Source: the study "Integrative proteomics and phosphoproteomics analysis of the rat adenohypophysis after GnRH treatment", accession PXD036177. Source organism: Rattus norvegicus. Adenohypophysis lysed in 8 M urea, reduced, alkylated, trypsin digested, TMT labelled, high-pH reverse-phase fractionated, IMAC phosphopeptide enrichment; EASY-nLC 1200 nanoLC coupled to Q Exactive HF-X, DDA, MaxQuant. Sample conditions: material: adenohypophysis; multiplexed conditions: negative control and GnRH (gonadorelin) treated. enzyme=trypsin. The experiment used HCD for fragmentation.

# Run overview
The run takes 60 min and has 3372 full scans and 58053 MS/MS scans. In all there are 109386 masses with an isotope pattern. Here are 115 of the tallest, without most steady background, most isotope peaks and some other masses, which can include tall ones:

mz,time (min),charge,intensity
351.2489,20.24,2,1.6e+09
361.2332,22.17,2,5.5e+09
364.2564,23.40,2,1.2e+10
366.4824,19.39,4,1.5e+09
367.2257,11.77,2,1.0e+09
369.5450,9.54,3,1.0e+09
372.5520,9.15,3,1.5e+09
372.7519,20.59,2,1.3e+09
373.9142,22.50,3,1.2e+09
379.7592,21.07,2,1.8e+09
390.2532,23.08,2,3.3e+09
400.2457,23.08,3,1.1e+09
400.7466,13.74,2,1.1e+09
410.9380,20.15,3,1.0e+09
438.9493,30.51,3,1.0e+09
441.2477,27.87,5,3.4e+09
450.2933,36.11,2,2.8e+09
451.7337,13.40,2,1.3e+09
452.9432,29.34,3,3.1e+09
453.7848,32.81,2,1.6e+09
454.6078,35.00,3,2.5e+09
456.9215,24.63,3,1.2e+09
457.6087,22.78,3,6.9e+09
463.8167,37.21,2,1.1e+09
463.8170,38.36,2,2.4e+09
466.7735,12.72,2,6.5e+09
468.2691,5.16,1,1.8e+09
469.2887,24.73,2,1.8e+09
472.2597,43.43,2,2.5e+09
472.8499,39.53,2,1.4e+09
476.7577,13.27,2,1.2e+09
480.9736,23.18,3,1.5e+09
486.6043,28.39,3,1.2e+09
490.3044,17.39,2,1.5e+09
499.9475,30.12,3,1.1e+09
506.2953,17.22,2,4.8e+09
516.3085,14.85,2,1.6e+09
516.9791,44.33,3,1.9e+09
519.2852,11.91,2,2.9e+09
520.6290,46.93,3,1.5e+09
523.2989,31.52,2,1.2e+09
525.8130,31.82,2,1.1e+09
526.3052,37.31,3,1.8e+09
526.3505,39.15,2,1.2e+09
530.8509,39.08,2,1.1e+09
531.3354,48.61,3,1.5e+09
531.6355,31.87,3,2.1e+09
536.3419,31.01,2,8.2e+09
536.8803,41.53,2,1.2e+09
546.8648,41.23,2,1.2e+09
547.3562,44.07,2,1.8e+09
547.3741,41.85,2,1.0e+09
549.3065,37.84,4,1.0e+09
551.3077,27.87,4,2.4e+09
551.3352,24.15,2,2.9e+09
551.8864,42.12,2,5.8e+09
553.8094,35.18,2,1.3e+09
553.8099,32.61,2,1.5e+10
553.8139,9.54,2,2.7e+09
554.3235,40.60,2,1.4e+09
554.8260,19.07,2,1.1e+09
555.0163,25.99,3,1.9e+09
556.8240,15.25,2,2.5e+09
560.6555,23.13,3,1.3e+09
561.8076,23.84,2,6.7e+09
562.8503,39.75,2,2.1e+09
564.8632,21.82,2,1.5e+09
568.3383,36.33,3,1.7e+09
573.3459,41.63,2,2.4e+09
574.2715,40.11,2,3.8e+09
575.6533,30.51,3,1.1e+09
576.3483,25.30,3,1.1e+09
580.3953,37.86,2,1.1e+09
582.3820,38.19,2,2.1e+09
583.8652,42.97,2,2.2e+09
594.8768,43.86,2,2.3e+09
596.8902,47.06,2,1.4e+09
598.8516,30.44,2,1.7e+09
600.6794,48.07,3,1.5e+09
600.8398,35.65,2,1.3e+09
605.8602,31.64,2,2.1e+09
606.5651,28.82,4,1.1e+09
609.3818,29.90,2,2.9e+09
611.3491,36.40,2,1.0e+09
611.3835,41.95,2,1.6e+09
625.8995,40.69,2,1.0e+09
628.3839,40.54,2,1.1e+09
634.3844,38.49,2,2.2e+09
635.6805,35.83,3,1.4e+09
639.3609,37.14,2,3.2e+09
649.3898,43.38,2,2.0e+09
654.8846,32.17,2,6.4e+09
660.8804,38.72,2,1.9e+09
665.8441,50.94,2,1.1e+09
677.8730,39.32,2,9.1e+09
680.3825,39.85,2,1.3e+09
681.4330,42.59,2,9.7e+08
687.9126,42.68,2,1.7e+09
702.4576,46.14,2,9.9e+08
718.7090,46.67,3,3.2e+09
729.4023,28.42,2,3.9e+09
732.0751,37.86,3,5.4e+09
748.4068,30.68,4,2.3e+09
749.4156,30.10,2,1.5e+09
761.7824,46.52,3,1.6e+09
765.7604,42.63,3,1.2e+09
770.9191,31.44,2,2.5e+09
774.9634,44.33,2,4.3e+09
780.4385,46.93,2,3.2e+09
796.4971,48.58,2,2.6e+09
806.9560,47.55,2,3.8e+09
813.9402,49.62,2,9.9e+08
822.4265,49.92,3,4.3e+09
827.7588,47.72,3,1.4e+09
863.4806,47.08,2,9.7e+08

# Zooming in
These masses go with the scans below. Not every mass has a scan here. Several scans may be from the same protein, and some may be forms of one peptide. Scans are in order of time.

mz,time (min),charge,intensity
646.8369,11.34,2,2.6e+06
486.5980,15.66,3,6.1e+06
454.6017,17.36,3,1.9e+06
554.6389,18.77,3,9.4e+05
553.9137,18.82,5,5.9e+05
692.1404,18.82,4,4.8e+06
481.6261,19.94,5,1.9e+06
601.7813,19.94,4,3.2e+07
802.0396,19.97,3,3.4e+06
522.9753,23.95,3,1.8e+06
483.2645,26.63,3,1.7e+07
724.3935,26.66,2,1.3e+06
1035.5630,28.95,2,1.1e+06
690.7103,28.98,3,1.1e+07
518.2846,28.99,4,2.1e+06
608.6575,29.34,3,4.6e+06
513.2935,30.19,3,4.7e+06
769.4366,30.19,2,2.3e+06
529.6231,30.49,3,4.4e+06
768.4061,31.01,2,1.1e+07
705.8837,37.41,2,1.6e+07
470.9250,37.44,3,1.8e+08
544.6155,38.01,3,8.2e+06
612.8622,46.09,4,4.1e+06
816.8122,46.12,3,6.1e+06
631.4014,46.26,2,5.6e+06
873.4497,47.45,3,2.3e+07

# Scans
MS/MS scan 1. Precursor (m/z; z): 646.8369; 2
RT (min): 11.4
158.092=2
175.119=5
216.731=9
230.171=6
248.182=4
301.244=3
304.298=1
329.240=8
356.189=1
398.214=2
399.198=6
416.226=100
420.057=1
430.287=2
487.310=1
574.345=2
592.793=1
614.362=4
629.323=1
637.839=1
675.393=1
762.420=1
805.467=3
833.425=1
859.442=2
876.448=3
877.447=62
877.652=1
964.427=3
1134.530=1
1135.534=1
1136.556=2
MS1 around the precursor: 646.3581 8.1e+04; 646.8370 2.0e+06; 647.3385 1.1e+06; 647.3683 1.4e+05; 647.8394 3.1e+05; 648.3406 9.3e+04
Marked peaks:
y1+: 175.119
y4+: 416.226
y10+: 964.427
b1+: 329.240
b2+: 430.287
b3+: 487.310
b4+: 574.345
b5+: 675.393
b6+: 762.420
b7+: 877.447
y1-NH3+: 158.092
y4-H2O+: 398.214
y4-NH3+: 399.198
b7-H2O+: 859.442
a1+: 301.244
p-H2O++: 637.839
intact tag: 230.171
Plausible peptides: {"[TMT6plex]-VTGSTSDPGSR": 0.99}
From: Ubiquitin carboxyl-terminal hydrolase CYLD (Cyld, Q66H62)

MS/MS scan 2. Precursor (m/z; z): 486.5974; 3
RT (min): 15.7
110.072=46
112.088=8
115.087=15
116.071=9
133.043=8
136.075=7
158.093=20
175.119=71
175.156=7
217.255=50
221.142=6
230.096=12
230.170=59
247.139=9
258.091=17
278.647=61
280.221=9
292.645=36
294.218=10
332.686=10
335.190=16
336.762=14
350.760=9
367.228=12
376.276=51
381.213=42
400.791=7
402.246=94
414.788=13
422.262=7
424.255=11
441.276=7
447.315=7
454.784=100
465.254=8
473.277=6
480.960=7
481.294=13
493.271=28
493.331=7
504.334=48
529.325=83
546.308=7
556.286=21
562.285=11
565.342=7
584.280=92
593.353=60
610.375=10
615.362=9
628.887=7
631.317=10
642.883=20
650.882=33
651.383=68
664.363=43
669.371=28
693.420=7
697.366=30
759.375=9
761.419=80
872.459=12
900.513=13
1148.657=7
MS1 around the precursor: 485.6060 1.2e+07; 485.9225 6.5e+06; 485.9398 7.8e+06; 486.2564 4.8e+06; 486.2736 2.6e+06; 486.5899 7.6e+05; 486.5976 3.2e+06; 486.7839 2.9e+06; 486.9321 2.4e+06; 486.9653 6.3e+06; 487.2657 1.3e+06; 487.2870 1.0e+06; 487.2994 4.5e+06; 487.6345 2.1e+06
Marked peaks:
y1+: 376.276
y2+: 504.334
y3+: 664.363
y3++: 332.686
y4+: 761.419
y4++: 381.213
b1+: 367.228
b2+: 424.255
b3+: 584.280
b3++: 292.645
b4+: 697.366
a3+: 556.286
a4+: 669.371
imm(H): 110.072
imm(C(cam)): 133.043
intact tag: 230.170
Plausible peptides: {"[TMT6plex]-HGC[Carbamidomethyl]IPC[Carbamidomethyl]QK[TMT6plex]": 0.99}
From: Ubiquitin carboxyl-terminal hydrolase CYLD (Cyld, Q66H62)

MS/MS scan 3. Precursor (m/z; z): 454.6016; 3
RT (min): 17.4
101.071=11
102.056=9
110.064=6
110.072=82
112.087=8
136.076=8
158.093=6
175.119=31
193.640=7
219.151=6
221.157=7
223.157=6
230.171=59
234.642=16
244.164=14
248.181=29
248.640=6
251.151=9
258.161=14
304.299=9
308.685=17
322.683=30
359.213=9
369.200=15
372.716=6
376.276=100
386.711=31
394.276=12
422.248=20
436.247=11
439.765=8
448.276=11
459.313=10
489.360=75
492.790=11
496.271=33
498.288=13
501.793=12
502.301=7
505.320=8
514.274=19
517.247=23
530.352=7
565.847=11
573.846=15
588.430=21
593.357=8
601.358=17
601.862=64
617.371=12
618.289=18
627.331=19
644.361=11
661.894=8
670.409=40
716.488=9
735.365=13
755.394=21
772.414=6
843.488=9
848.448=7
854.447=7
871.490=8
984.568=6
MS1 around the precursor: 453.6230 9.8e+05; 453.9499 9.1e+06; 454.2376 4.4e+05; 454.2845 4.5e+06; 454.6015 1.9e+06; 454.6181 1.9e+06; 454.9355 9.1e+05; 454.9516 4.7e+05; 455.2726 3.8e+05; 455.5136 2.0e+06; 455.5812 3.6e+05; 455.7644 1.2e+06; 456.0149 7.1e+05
Marked peaks:
y1+: 376.276
y6++: 502.301
b1+: 359.213
b2++: 258.161
b3+: 644.361
b3++: 322.683
b5+: 871.490
b5++: 436.247
b2-NH3+: 498.288
b3-NH3+: 627.331
imm(E): 102.056
imm(R-NH3): 112.087
intact tag: 230.171
Plausible peptides: {"[TMT6plex]-EREARDK[TMT6plex]": 0.50, "[TMT6plex]-ERERGEK[TMT6plex]": 0.05}
More than one sequence is compatible with the scan.
From: LIM and senescent cell antigen-like-containing domain protein (RGD1560732_predicted, A6K3T2), if the peptide is right
Probable second peptide in the scan: [TMT6plex]-REEQVIK[TMT6plex] [z=3] - y2+ 489.360, y3+ 588.430, y4+ 716.488, b4+ 772.414, b6+ 984.568

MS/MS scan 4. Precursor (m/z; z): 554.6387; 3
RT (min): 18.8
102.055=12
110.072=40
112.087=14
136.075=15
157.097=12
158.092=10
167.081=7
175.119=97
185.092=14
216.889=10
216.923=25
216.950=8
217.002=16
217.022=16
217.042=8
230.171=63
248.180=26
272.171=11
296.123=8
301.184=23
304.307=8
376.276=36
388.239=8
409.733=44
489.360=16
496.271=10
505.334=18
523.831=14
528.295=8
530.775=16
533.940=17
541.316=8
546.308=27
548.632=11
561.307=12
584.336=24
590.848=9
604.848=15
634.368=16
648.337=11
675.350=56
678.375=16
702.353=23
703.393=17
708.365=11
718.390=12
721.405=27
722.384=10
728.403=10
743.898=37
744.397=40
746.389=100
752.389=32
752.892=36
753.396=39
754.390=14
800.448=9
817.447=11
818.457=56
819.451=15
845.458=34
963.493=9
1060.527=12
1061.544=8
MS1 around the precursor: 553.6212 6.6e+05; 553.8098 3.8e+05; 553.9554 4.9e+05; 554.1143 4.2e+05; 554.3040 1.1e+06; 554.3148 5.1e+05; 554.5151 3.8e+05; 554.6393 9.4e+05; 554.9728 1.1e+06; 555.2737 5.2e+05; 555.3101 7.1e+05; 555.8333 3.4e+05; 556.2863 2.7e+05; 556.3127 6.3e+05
Marked peaks:
y1+: 175.119
y6+: 708.365
y9+: 963.493
y10+: 1060.527
y10++: 530.775
b2+: 388.239
b4++: 301.184
b11++: 604.848
b13++: 743.898
y1-NH3+: 158.092
b4-NH3+: 584.336
b10-H2O++: 546.308
p-NH3+++: 548.632
imm(R-NH3): 112.087
imm(Y): 136.075
intact tag: 230.171
b13++ iso1: 744.397
Plausible peptides: {"[TMT6plex]-SAGRPPGTGVVYDR picked at isotope +1": 0.70}
From: [histone H3]-lysine(36) N-trimethyltransferase (Setd2, A0A8I6AUV5), if the peptide is right

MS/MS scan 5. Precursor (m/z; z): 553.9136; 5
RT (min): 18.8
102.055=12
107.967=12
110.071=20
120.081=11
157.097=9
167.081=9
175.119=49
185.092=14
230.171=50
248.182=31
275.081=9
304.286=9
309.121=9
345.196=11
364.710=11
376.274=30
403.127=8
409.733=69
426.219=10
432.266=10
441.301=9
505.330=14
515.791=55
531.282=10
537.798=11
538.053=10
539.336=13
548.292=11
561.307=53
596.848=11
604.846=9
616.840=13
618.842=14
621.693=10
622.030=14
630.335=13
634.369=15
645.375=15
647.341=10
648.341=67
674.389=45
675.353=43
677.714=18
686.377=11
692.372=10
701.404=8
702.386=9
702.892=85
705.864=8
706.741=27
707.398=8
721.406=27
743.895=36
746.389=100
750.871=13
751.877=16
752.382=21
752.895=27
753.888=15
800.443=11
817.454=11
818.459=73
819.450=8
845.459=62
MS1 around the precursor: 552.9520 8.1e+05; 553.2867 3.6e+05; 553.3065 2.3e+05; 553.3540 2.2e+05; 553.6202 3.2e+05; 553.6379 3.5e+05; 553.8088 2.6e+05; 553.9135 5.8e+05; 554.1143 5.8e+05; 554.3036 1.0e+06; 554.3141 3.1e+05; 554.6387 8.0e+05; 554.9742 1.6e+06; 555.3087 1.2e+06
Marked peaks:
y1+: 376.274
y5++: 539.336
y6++: 596.848
y8++: 702.892
y10+++: 621.693
y11+++: 645.375
y12+++: 674.389
y13+++: 706.741
b2+: 432.266
b3+: 561.307
b4+: 648.341
y4-H2O+: 702.386
b4-H2O+: 630.335
b10-NH3++: 721.406
imm(E): 102.055
intact tag: 230.171
y10+++ iso1: 622.030
Plausible peptides: {"[TMT6plex]-TTESPSATK[TMT6plex]PDDK[TMT6plex]EQSK[TMT6plex]": 0.99}
From: Microtubule-associated protein 6 (Map6, Q63560)

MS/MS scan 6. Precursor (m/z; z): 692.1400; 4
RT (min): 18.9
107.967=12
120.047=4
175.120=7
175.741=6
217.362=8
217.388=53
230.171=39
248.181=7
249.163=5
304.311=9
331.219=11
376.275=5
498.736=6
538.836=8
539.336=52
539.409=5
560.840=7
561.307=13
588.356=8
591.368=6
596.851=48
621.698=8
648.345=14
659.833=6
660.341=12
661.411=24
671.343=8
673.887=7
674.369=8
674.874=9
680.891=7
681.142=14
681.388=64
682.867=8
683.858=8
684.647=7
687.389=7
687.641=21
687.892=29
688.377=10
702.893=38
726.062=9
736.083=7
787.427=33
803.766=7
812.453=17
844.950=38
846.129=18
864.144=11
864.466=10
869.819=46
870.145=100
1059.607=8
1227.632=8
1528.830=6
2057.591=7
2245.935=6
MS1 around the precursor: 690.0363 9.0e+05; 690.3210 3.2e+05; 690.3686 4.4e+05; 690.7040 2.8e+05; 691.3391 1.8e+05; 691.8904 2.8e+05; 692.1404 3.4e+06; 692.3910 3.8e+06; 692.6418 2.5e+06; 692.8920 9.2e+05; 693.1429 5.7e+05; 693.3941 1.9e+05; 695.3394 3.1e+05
The same neutral mass as scan 5, at another charge and at about the same time. Shared peaks include scan 5's b3+, b4+, y1+, y5++, y6++, y8++ and y10+++.
Marked peaks:
y1+: 376.275
y3+: 591.368
y5++: 539.336
y6++: 596.851
y8++: 702.893
y10+++: 621.698
y13++: 1059.607
y16+++: 812.453
b1+: 331.219
b3+: 561.307
b4+: 648.345
b9++: 681.388
b11++: 787.427
b12++: 844.950
p-H2O++++: 687.641
p-NH3++++: 687.892
intact tag: 230.171
Plausible peptides: {"[TMT6plex]-TTESPSATK[TMT6plex]PDDK[TMT6plex]EQSK[TMT6plex]": 0.99}
From: Microtubule-associated protein 6 (Map6, Q63560)

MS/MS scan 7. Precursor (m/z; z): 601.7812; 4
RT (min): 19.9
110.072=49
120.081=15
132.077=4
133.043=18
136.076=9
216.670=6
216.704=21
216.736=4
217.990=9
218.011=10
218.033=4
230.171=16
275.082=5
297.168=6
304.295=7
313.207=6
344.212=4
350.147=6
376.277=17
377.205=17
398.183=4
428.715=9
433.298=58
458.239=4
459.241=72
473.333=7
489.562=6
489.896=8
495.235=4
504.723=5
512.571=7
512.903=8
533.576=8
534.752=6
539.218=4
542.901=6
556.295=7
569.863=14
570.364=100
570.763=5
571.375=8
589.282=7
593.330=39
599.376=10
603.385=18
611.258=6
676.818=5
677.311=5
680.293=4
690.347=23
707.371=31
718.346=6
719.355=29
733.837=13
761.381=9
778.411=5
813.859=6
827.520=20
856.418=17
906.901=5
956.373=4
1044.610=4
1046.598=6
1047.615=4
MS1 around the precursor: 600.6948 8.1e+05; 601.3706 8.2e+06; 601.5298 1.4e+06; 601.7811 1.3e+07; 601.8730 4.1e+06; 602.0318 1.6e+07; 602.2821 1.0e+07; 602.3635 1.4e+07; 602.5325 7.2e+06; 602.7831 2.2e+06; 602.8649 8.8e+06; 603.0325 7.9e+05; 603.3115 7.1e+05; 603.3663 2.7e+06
Marked peaks:
y1+: 376.277
y2+: 433.298
y3+: 593.330
y3++: 297.168
y4+: 707.371
y5+: 778.411
b1+: 344.212
b2+: 459.241
b3+: 556.295
b4+: 719.355
b5+: 856.418
b5++: 428.715
b7++: 534.752
b9++: 676.818
b10++: 733.837
b10+++: 489.562
b11++: 813.859
b11+++: 542.901
y4-NH3+: 690.347
y5-NH3+: 761.381
int. NC[Carbamidomethyl]: 275.082
int. HPD: 350.147
int. PYH: 398.183
int. PYHP: 495.235
int. PDHFN: 611.258
imm(H): 110.072
imm(F): 120.081
imm(C(cam)): 133.043
imm(Y): 136.076
intact tag: 230.171
b10+++ iso1: 489.896
Plausible peptides: {"[TMT6plex]-NDPYHPDHFNC[Carbamidomethyl]ANC[Carbamidomethyl]GK[TMT6plex]": 0.99}
From: LIM and senescent cell antigen-like-containing domain protein (RGD1560732_predicted, A6K3T2)

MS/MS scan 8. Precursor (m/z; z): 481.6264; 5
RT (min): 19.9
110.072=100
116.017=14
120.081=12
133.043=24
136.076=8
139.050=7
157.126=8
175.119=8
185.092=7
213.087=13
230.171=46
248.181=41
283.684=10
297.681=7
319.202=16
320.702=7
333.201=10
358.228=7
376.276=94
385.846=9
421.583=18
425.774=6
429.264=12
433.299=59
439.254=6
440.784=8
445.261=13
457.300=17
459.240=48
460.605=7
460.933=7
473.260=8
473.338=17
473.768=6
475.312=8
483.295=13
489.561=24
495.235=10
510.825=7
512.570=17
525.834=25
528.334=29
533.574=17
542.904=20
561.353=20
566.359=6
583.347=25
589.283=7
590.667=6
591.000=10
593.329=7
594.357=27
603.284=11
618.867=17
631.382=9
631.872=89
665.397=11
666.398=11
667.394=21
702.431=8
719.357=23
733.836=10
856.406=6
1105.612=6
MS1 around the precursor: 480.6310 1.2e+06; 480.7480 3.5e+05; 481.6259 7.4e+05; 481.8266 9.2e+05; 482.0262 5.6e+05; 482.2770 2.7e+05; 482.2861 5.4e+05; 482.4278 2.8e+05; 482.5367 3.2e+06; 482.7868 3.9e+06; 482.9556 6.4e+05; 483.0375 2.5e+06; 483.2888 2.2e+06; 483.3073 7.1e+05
The same neutral mass as scan 7, in a different charge state and at about the same time. Recurring here: scan 7's b2+, b4+, b10++, b10+++, b11+++, y1+, y2+ and y3+.
Marked peaks:
y1+: 376.276
y2+: 433.299
y3+: 593.329
b2+: 459.240
b4+: 719.357
b8++: 603.284
b10++: 733.836
b10+++: 489.561
b11+++: 542.904
int. PYHP: 495.235
imm(H): 110.072
imm(F): 120.081
imm(C(cam)): 133.043
imm(Y): 136.076
intact tag: 230.171
Plausible peptides: {"[TMT6plex]-NDPYHPDHFNC[Carbamidomethyl]ANC[Carbamidomethyl]GK[TMT6plex]": 0.99}
From: LIM and senescent cell antigen-like-containing domain protein (RGD1560732_predicted, A6K3T2)

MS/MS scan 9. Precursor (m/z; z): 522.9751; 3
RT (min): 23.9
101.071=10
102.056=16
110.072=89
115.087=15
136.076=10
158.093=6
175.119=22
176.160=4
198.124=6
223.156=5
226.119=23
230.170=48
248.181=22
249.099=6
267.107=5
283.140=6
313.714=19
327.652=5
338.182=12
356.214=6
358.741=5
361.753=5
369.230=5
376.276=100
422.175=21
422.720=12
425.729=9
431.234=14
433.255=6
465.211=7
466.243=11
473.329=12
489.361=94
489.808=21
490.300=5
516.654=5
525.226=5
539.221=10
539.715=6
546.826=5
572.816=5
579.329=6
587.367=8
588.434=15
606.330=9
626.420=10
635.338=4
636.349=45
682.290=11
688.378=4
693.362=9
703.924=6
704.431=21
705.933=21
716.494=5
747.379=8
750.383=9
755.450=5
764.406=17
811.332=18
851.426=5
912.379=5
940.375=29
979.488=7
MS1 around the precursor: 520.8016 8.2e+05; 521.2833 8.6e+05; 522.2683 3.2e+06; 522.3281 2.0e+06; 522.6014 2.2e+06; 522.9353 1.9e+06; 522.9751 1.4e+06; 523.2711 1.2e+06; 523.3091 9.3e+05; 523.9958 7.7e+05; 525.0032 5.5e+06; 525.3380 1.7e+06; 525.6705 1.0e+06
Marked peaks:
y1+: 376.276
y2+: 489.361
y3+: 588.434
y4+: 716.494
b4+: 606.330
b5+: 693.362
b6+: 750.383
b7+: 851.426
b8+: 979.488
imm(Q): 101.071
intact tag: 230.170
Plausible peptides: {"[TMT6plex]-SSTTSGTQVLK[TMT6plex]": 0.99}
From: Integrin subunit alpha 5 (Itga5, A0A8I6A7G7)

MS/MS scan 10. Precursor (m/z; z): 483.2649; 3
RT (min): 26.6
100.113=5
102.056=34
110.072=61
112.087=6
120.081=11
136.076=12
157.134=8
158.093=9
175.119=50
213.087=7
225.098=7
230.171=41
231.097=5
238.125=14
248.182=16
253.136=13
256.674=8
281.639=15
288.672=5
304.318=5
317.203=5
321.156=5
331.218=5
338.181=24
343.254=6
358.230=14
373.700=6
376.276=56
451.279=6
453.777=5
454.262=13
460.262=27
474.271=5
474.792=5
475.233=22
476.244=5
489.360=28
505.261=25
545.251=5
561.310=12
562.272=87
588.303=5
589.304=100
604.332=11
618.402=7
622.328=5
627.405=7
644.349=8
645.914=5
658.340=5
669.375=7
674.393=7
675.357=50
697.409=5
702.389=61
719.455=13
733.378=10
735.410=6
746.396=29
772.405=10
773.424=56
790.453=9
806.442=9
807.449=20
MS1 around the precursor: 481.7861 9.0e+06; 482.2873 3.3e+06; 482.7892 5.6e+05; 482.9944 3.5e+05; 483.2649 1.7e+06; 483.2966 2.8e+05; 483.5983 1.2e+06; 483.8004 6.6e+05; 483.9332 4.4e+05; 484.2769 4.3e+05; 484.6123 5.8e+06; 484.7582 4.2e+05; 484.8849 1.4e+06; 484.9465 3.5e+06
Marked peaks:
y1+: 175.119
y2+: 338.181
y3++: 238.125
y4+: 562.272
y4++: 281.639
y5+: 675.357
y6+: 746.396
y6++: 373.700
b1+: 331.218
b2+: 460.262
b3+: 589.304
b4+: 702.389
b5+: 773.424
y1-NH3+: 158.093
y2-NH3+: 321.156
y4-NH3+: 545.251
a3+: 561.310
a4+: 674.393
int. SH: 225.098
imm(E): 102.056
imm(H): 110.072
imm(R-NH3): 112.087
imm(Y): 136.076
intact tag: 230.171
Plausible peptides: {"[TMT6plex]-TEELALSHYR": 0.99}
From: Spermatogenesis-defective protein 39 homolog (Vipas39, Q5PQN6)

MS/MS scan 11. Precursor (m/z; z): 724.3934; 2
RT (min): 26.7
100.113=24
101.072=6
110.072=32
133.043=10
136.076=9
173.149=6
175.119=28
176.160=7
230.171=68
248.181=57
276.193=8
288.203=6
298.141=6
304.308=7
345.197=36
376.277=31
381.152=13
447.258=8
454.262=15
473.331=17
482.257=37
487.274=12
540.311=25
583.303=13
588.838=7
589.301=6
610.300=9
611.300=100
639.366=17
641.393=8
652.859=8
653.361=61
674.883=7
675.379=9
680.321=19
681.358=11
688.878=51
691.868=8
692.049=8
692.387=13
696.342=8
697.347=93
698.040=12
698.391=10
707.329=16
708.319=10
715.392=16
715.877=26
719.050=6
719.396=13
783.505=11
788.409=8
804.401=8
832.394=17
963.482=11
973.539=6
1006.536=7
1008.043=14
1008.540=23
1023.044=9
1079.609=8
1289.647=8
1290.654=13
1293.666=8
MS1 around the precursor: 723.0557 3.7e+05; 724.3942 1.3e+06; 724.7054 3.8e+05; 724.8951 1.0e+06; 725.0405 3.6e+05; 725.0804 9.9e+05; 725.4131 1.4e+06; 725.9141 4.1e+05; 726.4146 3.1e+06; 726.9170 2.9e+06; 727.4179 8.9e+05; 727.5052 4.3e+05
Marked peaks:
y1+: 175.119
b3+: 589.301
b7+: 973.539
p-H2O++: 715.392
p-NH3++: 715.877
imm(H): 110.072
imm(Y): 136.076
intact tag: 230.171
Plausible peptides: {"[TMT6plex]-TEELALSHYR": 0.90}
From: Spermatogenesis-defective protein 39 homolog (Vipas39, Q5PQN6)

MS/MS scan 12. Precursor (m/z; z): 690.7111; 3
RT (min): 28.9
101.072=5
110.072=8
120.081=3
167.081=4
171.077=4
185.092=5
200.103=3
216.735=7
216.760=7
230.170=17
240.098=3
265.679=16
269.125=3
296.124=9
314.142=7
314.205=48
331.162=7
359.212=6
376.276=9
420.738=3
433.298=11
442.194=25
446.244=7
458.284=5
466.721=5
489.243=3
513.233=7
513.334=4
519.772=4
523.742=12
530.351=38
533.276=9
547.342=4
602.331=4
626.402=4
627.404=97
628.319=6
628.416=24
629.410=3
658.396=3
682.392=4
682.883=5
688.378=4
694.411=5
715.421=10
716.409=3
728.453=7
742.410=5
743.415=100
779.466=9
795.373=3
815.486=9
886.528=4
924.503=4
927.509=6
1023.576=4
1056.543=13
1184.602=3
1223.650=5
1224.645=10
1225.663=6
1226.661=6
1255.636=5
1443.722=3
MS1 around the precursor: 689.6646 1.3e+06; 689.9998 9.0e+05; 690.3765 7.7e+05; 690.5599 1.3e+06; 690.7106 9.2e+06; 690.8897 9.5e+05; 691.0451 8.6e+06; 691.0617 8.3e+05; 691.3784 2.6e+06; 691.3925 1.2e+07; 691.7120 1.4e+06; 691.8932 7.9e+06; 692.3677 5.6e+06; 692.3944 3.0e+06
Marked peaks:
y1+: 376.276
y2+: 433.298
y3+: 530.351
y3++: 265.679
y4+: 627.404
y4++: 314.205
y5+: 728.453
y6+: 815.486
y7+: 886.528
b2+: 446.244
b3+: 533.276
b5+: 743.415
b8+: 1056.543
b9+: 1184.602
b10+: 1255.636
b12+: 1443.722
a5+: 715.421
int. SP-H2O: 167.081
int. SP: 185.092
int. QA: 200.103
int. PSEQ: 442.194
int. PSEQA: 513.233
imm(Q): 101.072
intact tag: 230.170
Plausible peptides: {"[TMT6plex]-TDSPLPSEQASTPPGK[TMT6plex]": 0.99}
From: Transmembrane protein 115 (Predicted) (Tmem115, A6I2X2)
Probable second peptide in the scan: [TMT6plex]-EVTEFGNK[TMT6plex] [z=2] - b2+ 458.284, y3+ 547.342, y4+ 694.411, y6+ 924.503, y7+ 1023.576

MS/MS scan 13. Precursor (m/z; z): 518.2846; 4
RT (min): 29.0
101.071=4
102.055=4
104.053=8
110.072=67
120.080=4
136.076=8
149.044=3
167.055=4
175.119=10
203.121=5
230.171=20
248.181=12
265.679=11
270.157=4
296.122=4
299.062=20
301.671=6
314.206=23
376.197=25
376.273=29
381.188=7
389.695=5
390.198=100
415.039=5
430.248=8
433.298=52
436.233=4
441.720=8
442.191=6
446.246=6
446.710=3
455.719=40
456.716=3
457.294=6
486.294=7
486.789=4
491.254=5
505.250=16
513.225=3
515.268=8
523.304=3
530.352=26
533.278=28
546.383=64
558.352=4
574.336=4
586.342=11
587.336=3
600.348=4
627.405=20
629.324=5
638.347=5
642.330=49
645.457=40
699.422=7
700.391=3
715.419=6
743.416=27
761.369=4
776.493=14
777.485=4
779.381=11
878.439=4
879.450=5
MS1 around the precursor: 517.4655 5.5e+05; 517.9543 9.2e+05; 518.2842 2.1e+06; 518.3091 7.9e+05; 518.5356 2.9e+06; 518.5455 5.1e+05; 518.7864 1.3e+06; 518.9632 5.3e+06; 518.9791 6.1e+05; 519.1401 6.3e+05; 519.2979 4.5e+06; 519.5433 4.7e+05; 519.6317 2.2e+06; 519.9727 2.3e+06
The same neutral mass as scan 12, in a different charge state and at about the same time. Shared peaks include that scan's b3+, b5+, y1+, y2+, y3+, y3++, y4+ and y4++.
Marked peaks:
y1+: 376.273
y2+: 433.298
y3+: 530.352
y3++: 265.679
y4+: 627.405
y4++: 314.206
b2+: 446.246
b3+: 533.278
b5+: 743.416
b3-H2O+: 515.268
a5+: 715.419
int. PSEQ: 442.191
imm(Q): 101.071
imm(E): 102.055
intact tag: 230.171
Plausible peptides: {"[TMT6plex]-TDSPLPSEQASTPPGK[TMT6plex]": 0.90}
From: Transmembrane protein 115 (Predicted) (Tmem115, A6I2X2)

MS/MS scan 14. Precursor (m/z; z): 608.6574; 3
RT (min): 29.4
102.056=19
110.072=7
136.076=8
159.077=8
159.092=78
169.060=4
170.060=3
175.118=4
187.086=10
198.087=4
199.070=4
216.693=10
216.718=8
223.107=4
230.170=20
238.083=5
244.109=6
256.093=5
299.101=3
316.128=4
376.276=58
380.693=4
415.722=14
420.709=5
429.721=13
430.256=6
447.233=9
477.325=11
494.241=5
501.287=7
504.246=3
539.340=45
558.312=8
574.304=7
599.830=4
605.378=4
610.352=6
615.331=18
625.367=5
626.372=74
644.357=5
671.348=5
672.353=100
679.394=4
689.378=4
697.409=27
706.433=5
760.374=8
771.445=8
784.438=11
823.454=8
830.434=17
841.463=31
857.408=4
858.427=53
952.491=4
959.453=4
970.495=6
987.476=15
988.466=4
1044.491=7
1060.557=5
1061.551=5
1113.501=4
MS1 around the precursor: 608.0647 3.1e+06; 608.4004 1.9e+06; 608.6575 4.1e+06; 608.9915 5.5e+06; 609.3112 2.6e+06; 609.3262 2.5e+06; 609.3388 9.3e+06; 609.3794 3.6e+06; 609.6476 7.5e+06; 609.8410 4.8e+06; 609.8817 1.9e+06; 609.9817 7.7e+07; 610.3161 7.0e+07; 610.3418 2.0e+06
Marked peaks:
y1+: 376.276
y2+: 477.325
y3+: 605.378
y4+: 706.433
b4+: 574.304
b5+: 760.374
imm(E): 102.056
imm(W): 159.092
intact tag: 230.170
Plausible peptides: {"[TMT6plex]-GTEGWESAATQTK[TMT6plex]": 0.99}
From: Trinucleotide repeat containing adaptor 6B (Tnrc6b, A0A0G2K6R0)

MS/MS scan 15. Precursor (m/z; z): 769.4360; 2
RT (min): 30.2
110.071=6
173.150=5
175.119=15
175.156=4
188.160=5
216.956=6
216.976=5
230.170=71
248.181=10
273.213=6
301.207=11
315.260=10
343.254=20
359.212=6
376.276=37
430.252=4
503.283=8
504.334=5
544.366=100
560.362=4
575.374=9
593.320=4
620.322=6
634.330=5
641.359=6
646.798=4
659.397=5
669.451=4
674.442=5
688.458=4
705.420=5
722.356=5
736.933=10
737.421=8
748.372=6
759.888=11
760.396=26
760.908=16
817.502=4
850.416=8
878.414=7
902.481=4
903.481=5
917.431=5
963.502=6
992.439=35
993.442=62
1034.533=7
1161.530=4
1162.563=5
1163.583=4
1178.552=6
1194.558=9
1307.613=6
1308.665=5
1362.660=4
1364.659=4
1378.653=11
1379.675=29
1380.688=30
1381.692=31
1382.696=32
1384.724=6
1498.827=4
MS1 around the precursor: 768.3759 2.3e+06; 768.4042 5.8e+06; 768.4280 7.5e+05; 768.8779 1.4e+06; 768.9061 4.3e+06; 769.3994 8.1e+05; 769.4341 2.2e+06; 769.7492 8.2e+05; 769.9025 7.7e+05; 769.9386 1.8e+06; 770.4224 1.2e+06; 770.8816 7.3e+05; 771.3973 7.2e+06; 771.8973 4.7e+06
Marked peaks:
y1+: 376.276
y2+: 504.334
y3+: 575.374
y4+: 688.458
b1+: 301.207
b2+: 430.252
b3+: 593.320
b4+: 722.356
b5+: 850.416
b6+: 963.502
b7+: 1034.533
a1+: 273.213
intact tag: 230.170
Plausible peptides: {"[TMT6plex]-AQ[Deamidated]YEQLAQK[TMT6plex]": 0.99}
From: Keratin, type I cytoskeletal 18 (Krt18, Q5BJY9) (or a close relative)

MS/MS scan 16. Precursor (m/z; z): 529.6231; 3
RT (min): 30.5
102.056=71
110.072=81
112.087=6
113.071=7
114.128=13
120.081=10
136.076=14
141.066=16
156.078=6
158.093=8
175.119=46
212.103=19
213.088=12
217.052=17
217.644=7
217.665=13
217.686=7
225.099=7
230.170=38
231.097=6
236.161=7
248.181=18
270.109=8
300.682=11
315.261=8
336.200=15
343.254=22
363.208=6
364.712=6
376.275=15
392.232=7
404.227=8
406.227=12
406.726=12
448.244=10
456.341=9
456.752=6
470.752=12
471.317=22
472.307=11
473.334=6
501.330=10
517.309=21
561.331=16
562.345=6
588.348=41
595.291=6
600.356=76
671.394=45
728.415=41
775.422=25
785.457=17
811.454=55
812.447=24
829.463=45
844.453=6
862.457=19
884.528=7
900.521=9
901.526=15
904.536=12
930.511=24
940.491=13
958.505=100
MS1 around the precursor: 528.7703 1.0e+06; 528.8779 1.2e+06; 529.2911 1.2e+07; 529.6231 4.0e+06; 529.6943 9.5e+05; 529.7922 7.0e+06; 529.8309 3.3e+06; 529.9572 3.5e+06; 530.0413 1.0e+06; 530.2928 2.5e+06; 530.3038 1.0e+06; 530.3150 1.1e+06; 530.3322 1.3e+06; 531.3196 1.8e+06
Marked peaks:
y1+: 175.119
y3+: 404.227
y4+: 517.309
y5+: 588.348
y6++: 363.208
y7+: 812.447
y7++: 406.726
b2+: 448.244
b3+: 561.331
b5+: 775.422
b6+: 862.457
y1-NH3+: 158.093
b6-H2O+: 844.453
imm(H): 110.072
imm(R-NH3): 112.087
intact tag: 230.170
Plausible peptides: {"[TMT6plex]-MSIVDSHALTQR": 0.99}
From: Sorting nexin 19 (Snx19, D3ZXB9)

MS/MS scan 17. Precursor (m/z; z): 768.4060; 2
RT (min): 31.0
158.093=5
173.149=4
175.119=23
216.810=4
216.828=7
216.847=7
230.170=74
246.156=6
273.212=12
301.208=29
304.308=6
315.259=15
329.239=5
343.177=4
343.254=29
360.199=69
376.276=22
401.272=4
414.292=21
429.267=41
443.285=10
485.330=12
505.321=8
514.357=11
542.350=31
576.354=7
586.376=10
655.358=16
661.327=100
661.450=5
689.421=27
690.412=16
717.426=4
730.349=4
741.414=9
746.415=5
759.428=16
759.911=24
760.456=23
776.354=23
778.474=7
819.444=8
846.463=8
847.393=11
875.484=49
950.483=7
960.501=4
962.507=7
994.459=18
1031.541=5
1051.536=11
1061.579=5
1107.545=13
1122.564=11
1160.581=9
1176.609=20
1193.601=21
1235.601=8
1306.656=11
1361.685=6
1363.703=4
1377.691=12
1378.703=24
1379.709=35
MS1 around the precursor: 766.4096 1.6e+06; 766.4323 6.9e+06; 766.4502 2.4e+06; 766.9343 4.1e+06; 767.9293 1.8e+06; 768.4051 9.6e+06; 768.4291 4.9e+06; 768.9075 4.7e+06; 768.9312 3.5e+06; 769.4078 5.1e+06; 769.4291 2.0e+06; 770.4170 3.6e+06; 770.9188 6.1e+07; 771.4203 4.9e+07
Marked peaks:
y1+: 175.119
y2+: 246.156
y3+: 360.199
y6+: 661.327
y7+: 776.354
y8+: 847.393
y9+: 994.459
y10+: 1107.545
y11+: 1235.601
b1+: 301.208
b2+: 429.267
b3+: 542.350
b4+: 689.421
b5+: 760.456
b6+: 875.484
b7+: 962.507
b8+: 1061.579
b9+: 1176.609
b11+: 1361.685
y1-NH3+: 158.093
a1+: 273.212
a2+: 401.272
a3+: 514.357
intact tag: 230.170
Plausible peptides: {"[TMT6plex]-AQIFAN[Deamidated]SVDNAR": 0.99}
From: Keratin, type I cytoskeletal 18 (Krt18, Q5BJY9) (or a close relative)

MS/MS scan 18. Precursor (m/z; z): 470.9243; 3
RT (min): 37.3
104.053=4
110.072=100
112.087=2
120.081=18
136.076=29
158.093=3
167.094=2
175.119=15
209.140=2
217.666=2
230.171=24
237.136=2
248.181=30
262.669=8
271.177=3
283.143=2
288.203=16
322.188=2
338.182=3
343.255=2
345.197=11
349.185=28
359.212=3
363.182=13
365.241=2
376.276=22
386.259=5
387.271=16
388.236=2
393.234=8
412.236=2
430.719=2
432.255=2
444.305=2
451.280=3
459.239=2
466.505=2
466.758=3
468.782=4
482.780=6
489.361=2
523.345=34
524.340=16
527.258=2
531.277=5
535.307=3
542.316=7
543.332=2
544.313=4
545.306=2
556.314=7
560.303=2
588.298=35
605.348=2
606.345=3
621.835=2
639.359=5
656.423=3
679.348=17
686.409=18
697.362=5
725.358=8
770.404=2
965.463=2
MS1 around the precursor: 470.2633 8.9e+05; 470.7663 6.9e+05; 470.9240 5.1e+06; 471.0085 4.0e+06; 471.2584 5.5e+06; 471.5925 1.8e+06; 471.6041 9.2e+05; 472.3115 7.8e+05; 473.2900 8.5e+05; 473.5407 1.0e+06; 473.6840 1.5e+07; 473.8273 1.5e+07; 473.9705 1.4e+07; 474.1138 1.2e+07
Marked peaks:
y1+: 376.276
y2+: 523.345
y3+: 686.409
y4++: 412.236
b1+: 345.197
b2+: 531.277
b3+: 588.298
b4+: 725.358
b4++: 363.182
a3+: 560.303
a4+: 697.362
imm(H): 110.072
imm(F): 120.081
imm(Y): 136.076
intact tag: 230.171
Plausible peptides: {"[TMT6plex]-DWGHYFK[TMT6plex]": 0.99}
From: Keratin, type I cytoskeletal 18 (Krt18, Q5BJY9) (or a close relative)

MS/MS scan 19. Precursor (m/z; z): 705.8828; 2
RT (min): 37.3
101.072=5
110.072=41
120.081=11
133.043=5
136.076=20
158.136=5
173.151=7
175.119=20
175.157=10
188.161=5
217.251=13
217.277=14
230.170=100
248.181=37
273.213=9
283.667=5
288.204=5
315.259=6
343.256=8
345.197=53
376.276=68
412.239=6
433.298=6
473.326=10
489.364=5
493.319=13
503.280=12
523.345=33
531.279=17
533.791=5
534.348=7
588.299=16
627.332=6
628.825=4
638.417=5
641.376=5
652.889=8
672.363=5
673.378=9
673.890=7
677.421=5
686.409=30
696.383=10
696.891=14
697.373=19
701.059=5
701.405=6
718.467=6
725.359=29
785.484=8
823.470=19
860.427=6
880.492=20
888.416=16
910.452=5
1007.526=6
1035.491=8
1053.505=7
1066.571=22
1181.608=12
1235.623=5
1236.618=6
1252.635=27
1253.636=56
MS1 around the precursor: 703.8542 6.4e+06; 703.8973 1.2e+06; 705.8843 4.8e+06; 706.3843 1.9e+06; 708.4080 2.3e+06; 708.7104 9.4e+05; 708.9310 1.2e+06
Same neutral mass as scan 18, at another charge and at about the same time. Shared peaks include that scan's b1+, b2+, b3+, b4+, y1+, y2+, y3+ and y4++.
Marked peaks:
y1+: 376.276
y2+: 523.345
y3+: 686.409
y4+: 823.470
y4++: 412.239
y5+: 880.492
y6+: 1066.571
y6++: 533.791
b1+: 345.197
b2+: 531.279
b3+: 588.299
b4+: 725.359
b5+: 888.416
b6+: 1035.491
a2+: 503.280
a5+: 860.427
p-NH3++: 697.373
imm(H): 110.072
imm(F): 120.081
imm(Y): 136.076
intact tag: 230.170
Plausible peptides: {"[TMT6plex]-DWGHYFK[TMT6plex]": 0.99}
From: Keratin, type I cytoskeletal 18 (Krt18, Q5BJY9) (or a close relative)

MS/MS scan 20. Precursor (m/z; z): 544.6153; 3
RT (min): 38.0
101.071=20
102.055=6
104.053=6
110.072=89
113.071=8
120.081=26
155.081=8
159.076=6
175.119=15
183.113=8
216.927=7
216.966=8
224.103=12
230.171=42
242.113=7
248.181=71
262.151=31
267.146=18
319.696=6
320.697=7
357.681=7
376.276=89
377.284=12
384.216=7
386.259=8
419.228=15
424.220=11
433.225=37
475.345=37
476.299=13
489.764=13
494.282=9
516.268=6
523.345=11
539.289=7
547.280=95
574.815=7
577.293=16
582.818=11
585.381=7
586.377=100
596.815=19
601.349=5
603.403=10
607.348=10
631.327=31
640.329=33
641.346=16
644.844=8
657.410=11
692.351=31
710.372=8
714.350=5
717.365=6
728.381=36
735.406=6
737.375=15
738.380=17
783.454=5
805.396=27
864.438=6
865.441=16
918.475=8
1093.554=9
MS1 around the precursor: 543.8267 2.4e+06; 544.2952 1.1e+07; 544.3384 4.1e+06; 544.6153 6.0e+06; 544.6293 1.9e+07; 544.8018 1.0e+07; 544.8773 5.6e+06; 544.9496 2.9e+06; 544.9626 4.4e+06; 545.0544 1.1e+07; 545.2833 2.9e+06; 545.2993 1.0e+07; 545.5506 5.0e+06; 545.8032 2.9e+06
Marked peaks:
y1+: 175.119
y2+: 262.151
y5+: 577.293
y6+: 714.350
y6++: 357.681
b5+: 805.396
b6+: 918.475
imm(E): 102.055
imm(M): 104.053
imm(H): 110.072
intact tag: 230.171
Plausible peptides: {"[TMT6plex]-MSLEDLHSLDSR": 0.90}
From: Ubiquitin carboxyl-terminal hydrolase CYLD (Cyld, Q66H62)

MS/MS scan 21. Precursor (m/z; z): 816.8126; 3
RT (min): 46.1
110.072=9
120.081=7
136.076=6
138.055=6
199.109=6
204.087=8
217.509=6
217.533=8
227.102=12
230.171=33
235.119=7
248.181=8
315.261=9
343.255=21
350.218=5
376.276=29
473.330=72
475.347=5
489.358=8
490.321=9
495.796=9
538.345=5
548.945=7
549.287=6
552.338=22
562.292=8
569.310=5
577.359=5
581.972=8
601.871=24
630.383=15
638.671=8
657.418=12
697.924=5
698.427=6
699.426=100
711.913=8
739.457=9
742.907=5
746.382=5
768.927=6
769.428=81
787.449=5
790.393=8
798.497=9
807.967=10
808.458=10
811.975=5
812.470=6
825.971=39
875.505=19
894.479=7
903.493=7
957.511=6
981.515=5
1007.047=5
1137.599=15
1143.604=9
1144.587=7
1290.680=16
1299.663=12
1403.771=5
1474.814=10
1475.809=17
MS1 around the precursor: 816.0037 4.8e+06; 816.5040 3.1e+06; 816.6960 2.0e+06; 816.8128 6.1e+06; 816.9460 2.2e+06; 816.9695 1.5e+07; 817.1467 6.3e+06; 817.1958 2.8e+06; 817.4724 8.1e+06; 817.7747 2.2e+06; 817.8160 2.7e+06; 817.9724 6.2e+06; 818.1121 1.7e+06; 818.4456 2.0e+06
Marked peaks:
y1+: 376.276
y2+: 473.330
y4+: 699.426
y4++: 350.218
y5+: 798.497
b5++: 495.796
b6++: 552.338
b7++: 601.871
b8++: 630.383
b9++: 711.913
b10++: 769.428
b11++: 825.971
b12++: 875.505
y14-NH3++: 894.479
int. PE-CO: 199.109
int. PE: 227.102
imm(Y): 136.076
intact tag: 230.171
Plausible peptides: {"[TMT6plex]-K[TMT6plex]GMNTLVGYDLVPEPK[TMT6plex]": 0.99}
From: Cytochrome c oxidase subunit 5A, mitochondrial (Cox5a, P11240)

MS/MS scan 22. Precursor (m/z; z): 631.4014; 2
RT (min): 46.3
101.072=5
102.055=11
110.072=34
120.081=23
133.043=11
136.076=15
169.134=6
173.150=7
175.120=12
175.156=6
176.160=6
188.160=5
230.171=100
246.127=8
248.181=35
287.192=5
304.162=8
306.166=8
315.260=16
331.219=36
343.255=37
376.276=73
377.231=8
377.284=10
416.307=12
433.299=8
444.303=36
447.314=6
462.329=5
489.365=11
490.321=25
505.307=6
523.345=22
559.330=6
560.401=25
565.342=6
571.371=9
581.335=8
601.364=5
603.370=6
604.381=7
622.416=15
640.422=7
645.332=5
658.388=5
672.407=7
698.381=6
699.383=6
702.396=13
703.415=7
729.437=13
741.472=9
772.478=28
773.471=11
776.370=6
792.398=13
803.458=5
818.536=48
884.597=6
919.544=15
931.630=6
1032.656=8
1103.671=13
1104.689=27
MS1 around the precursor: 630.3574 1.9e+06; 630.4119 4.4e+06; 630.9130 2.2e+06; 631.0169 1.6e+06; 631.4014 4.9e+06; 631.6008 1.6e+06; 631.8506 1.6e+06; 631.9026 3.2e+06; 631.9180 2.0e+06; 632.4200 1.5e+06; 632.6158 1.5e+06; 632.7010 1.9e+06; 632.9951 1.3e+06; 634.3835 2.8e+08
Marked peaks:
y1+: 376.276
y2+: 489.365
y3+: 560.401
y5+: 772.478
y6+: 919.544
b1+: 343.255
b2+: 490.321
b4+: 702.396
y4-NH3+: 658.388
a1+: 315.260
a2+: 462.329
imm(F): 120.081
intact tag: 230.171
Plausible peptides: {"[TMT6plex]-LFPDAIK[TMT6plex]": 0.95}
From: Bifunctional apoptosis regulator (Bfar, Q5PQN2)

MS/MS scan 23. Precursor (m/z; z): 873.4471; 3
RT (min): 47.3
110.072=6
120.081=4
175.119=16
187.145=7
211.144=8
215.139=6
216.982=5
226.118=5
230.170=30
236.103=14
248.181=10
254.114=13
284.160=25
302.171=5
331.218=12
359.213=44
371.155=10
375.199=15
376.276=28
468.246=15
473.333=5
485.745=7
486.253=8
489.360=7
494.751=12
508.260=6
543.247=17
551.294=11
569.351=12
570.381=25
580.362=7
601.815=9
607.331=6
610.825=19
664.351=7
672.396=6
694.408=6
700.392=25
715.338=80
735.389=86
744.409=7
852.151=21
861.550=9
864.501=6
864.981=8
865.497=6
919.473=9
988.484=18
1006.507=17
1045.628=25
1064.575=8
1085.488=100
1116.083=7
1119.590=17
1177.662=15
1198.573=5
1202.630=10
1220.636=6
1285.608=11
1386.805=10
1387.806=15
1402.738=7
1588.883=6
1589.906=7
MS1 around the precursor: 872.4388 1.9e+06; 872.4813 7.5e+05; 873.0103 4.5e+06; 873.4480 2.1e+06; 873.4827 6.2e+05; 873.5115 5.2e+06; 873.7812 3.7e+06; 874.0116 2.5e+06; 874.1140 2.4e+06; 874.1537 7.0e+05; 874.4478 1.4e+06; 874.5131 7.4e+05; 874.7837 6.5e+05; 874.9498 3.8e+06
Marked peaks:
y1+: 175.119
y3+: 375.199
y6+: 715.338
y10+: 1085.488
y10++: 543.247
y11+: 1198.573
y12+: 1285.608
b2+: 508.260
b3+: 607.331
b4+: 664.351
b5+: 735.389
b7+: 919.473
b8+: 1006.507
b9+: 1119.590
b10+: 1220.636
b10-H2O+: 1202.630
b12-H2O+: 1402.738
int. IT-CO: 187.145
int. LP: 211.144
int. IT: 215.139
int. PQ: 226.118
int. SIT-H2O: 284.160
int. SIT: 302.171
int. PGTD: 371.155
intact tag: 230.170
Plausible peptides: {"[TMT6plex]-YDVGAPSSITISLPGTDPQDAER": 0.99}
From: Transmembrane protein 115 (Predicted) (Tmem115, A6I2X2)
Probable second peptide in the scan: [TMT6plex]-EPLMPSPQFIK[TMT6plex] [z=2] - y1+ 376.276, y2+ 489.360, b3+ 569.351, b4+ 700.392, y7+ 1045.628, y10+ 1386.805

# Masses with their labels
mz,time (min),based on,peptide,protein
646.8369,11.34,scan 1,[TMT6plex]-VTGSTSDPGSR,Cyld
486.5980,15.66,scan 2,[TMT6plex]-HGC[Carbamidomethyl]IPC[Carbamidomethyl]QK[TMT6plex],Cyld
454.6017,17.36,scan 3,[TMT6plex]-EREARDK[TMT6plex] (only a guess),"LIM and senescent cell antigen-like-containing domain protein (A6K3T2), if the peptide is right"
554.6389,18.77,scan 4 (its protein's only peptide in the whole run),[TMT6plex]-SAGRPPGTGVVYDR picked at isotope +1 (uncertain),"Setd2, if the peptide is right (rests on one peptide)"
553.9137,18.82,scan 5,[TMT6plex]-TTESPSATK[TMT6plex]PDDK[TMT6plex]EQSK[TMT6plex],Map6
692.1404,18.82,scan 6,[TMT6plex]-TTESPSATK[TMT6plex]PDDK[TMT6plex]EQSK[TMT6plex],Map6
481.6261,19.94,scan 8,[TMT6plex]-NDPYHPDHFNC[Carbamidomethyl]ANC[Carbamidomethyl]GK[TMT6plex],LIM and senescent cell antigen-like-containing domain protein (A6K3T2)
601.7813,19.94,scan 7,[TMT6plex]-NDPYHPDHFNC[Carbamidomethyl]ANC[Carbamidomethyl]GK[TMT6plex],LIM and senescent cell antigen-like-containing domain protein (A6K3T2)
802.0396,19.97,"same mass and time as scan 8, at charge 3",[TMT6plex]-NDPYHPDHFNC[Carbamidomethyl]ANC[Carbamidomethyl]GK[TMT6plex],LIM and senescent cell antigen-like-containing domain protein (A6K3T2)
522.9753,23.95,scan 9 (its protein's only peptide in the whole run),[TMT6plex]-SSTTSGTQVLK[TMT6plex],Itga5 (rests on one peptide)
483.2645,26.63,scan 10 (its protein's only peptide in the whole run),[TMT6plex]-TEELALSHYR,Vipas39 (rests on one peptide)
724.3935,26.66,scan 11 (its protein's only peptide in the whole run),[TMT6plex]-TEELALSHYR,Vipas39 (rests on one peptide)
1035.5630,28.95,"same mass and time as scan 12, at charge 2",[TMT6plex]-TDSPLPSEQASTPPGK[TMT6plex],Tmem115
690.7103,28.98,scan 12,[TMT6plex]-TDSPLPSEQASTPPGK[TMT6plex],Tmem115
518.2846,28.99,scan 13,[TMT6plex]-TDSPLPSEQASTPPGK[TMT6plex],Tmem115
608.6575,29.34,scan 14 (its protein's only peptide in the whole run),[TMT6plex]-GTEGWESAATQTK[TMT6plex],Tnrc6b (rests on one peptide)
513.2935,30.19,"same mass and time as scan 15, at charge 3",[TMT6plex]-AQ[Deamidated]YEQLAQK[TMT6plex],Krt18 (or a close relative)
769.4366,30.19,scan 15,[TMT6plex]-AQ[Deamidated]YEQLAQK[TMT6plex],Krt18 (or a close relative)
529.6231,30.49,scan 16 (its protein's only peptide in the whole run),[TMT6plex]-MSIVDSHALTQR,Snx19 (rests on one peptide)
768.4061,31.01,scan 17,[TMT6plex]-AQIFAN[Deamidated]SVDNAR,Krt18 (or a close relative)
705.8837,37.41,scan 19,[TMT6plex]-DWGHYFK[TMT6plex],Krt18 (or a close relative)
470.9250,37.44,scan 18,[TMT6plex]-DWGHYFK[TMT6plex],Krt18 (or a close relative)
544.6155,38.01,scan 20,[TMT6plex]-MSLEDLHSLDSR,Cyld
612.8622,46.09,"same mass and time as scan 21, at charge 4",[TMT6plex]-K[TMT6plex]GMNTLVGYDLVPEPK[TMT6plex],Cox5a
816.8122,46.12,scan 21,[TMT6plex]-K[TMT6plex]GMNTLVGYDLVPEPK[TMT6plex],Cox5a
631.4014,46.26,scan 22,[TMT6plex]-LFPDAIK[TMT6plex],Bfar
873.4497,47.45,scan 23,[TMT6plex]-YDVGAPSSITISLPGTDPQDAER,Tmem115

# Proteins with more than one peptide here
- Scans 1, 2 and 20: 3 peptides of Ubiquitin carboxyl-terminal hydrolase CYLD (Cyld, Q66H62). These scans cover residues 336-346, 848-855 and 915-926 of its 953 residues.
- Scans 12, 13 and 23: 2 peptides of Transmembrane protein 115 (Predicted) (Tmem115, A6I2X2). These scans cover residues 260-282 and 318-333 of its 350 residues.
- Scans 15, 17, 18 and 19: 3 peptides of Keratin, type I cytoskeletal 18 (Krt18, Q5BJY9). These scans cover residues 118-124, 131-142 and 247-255 of its 423 residues.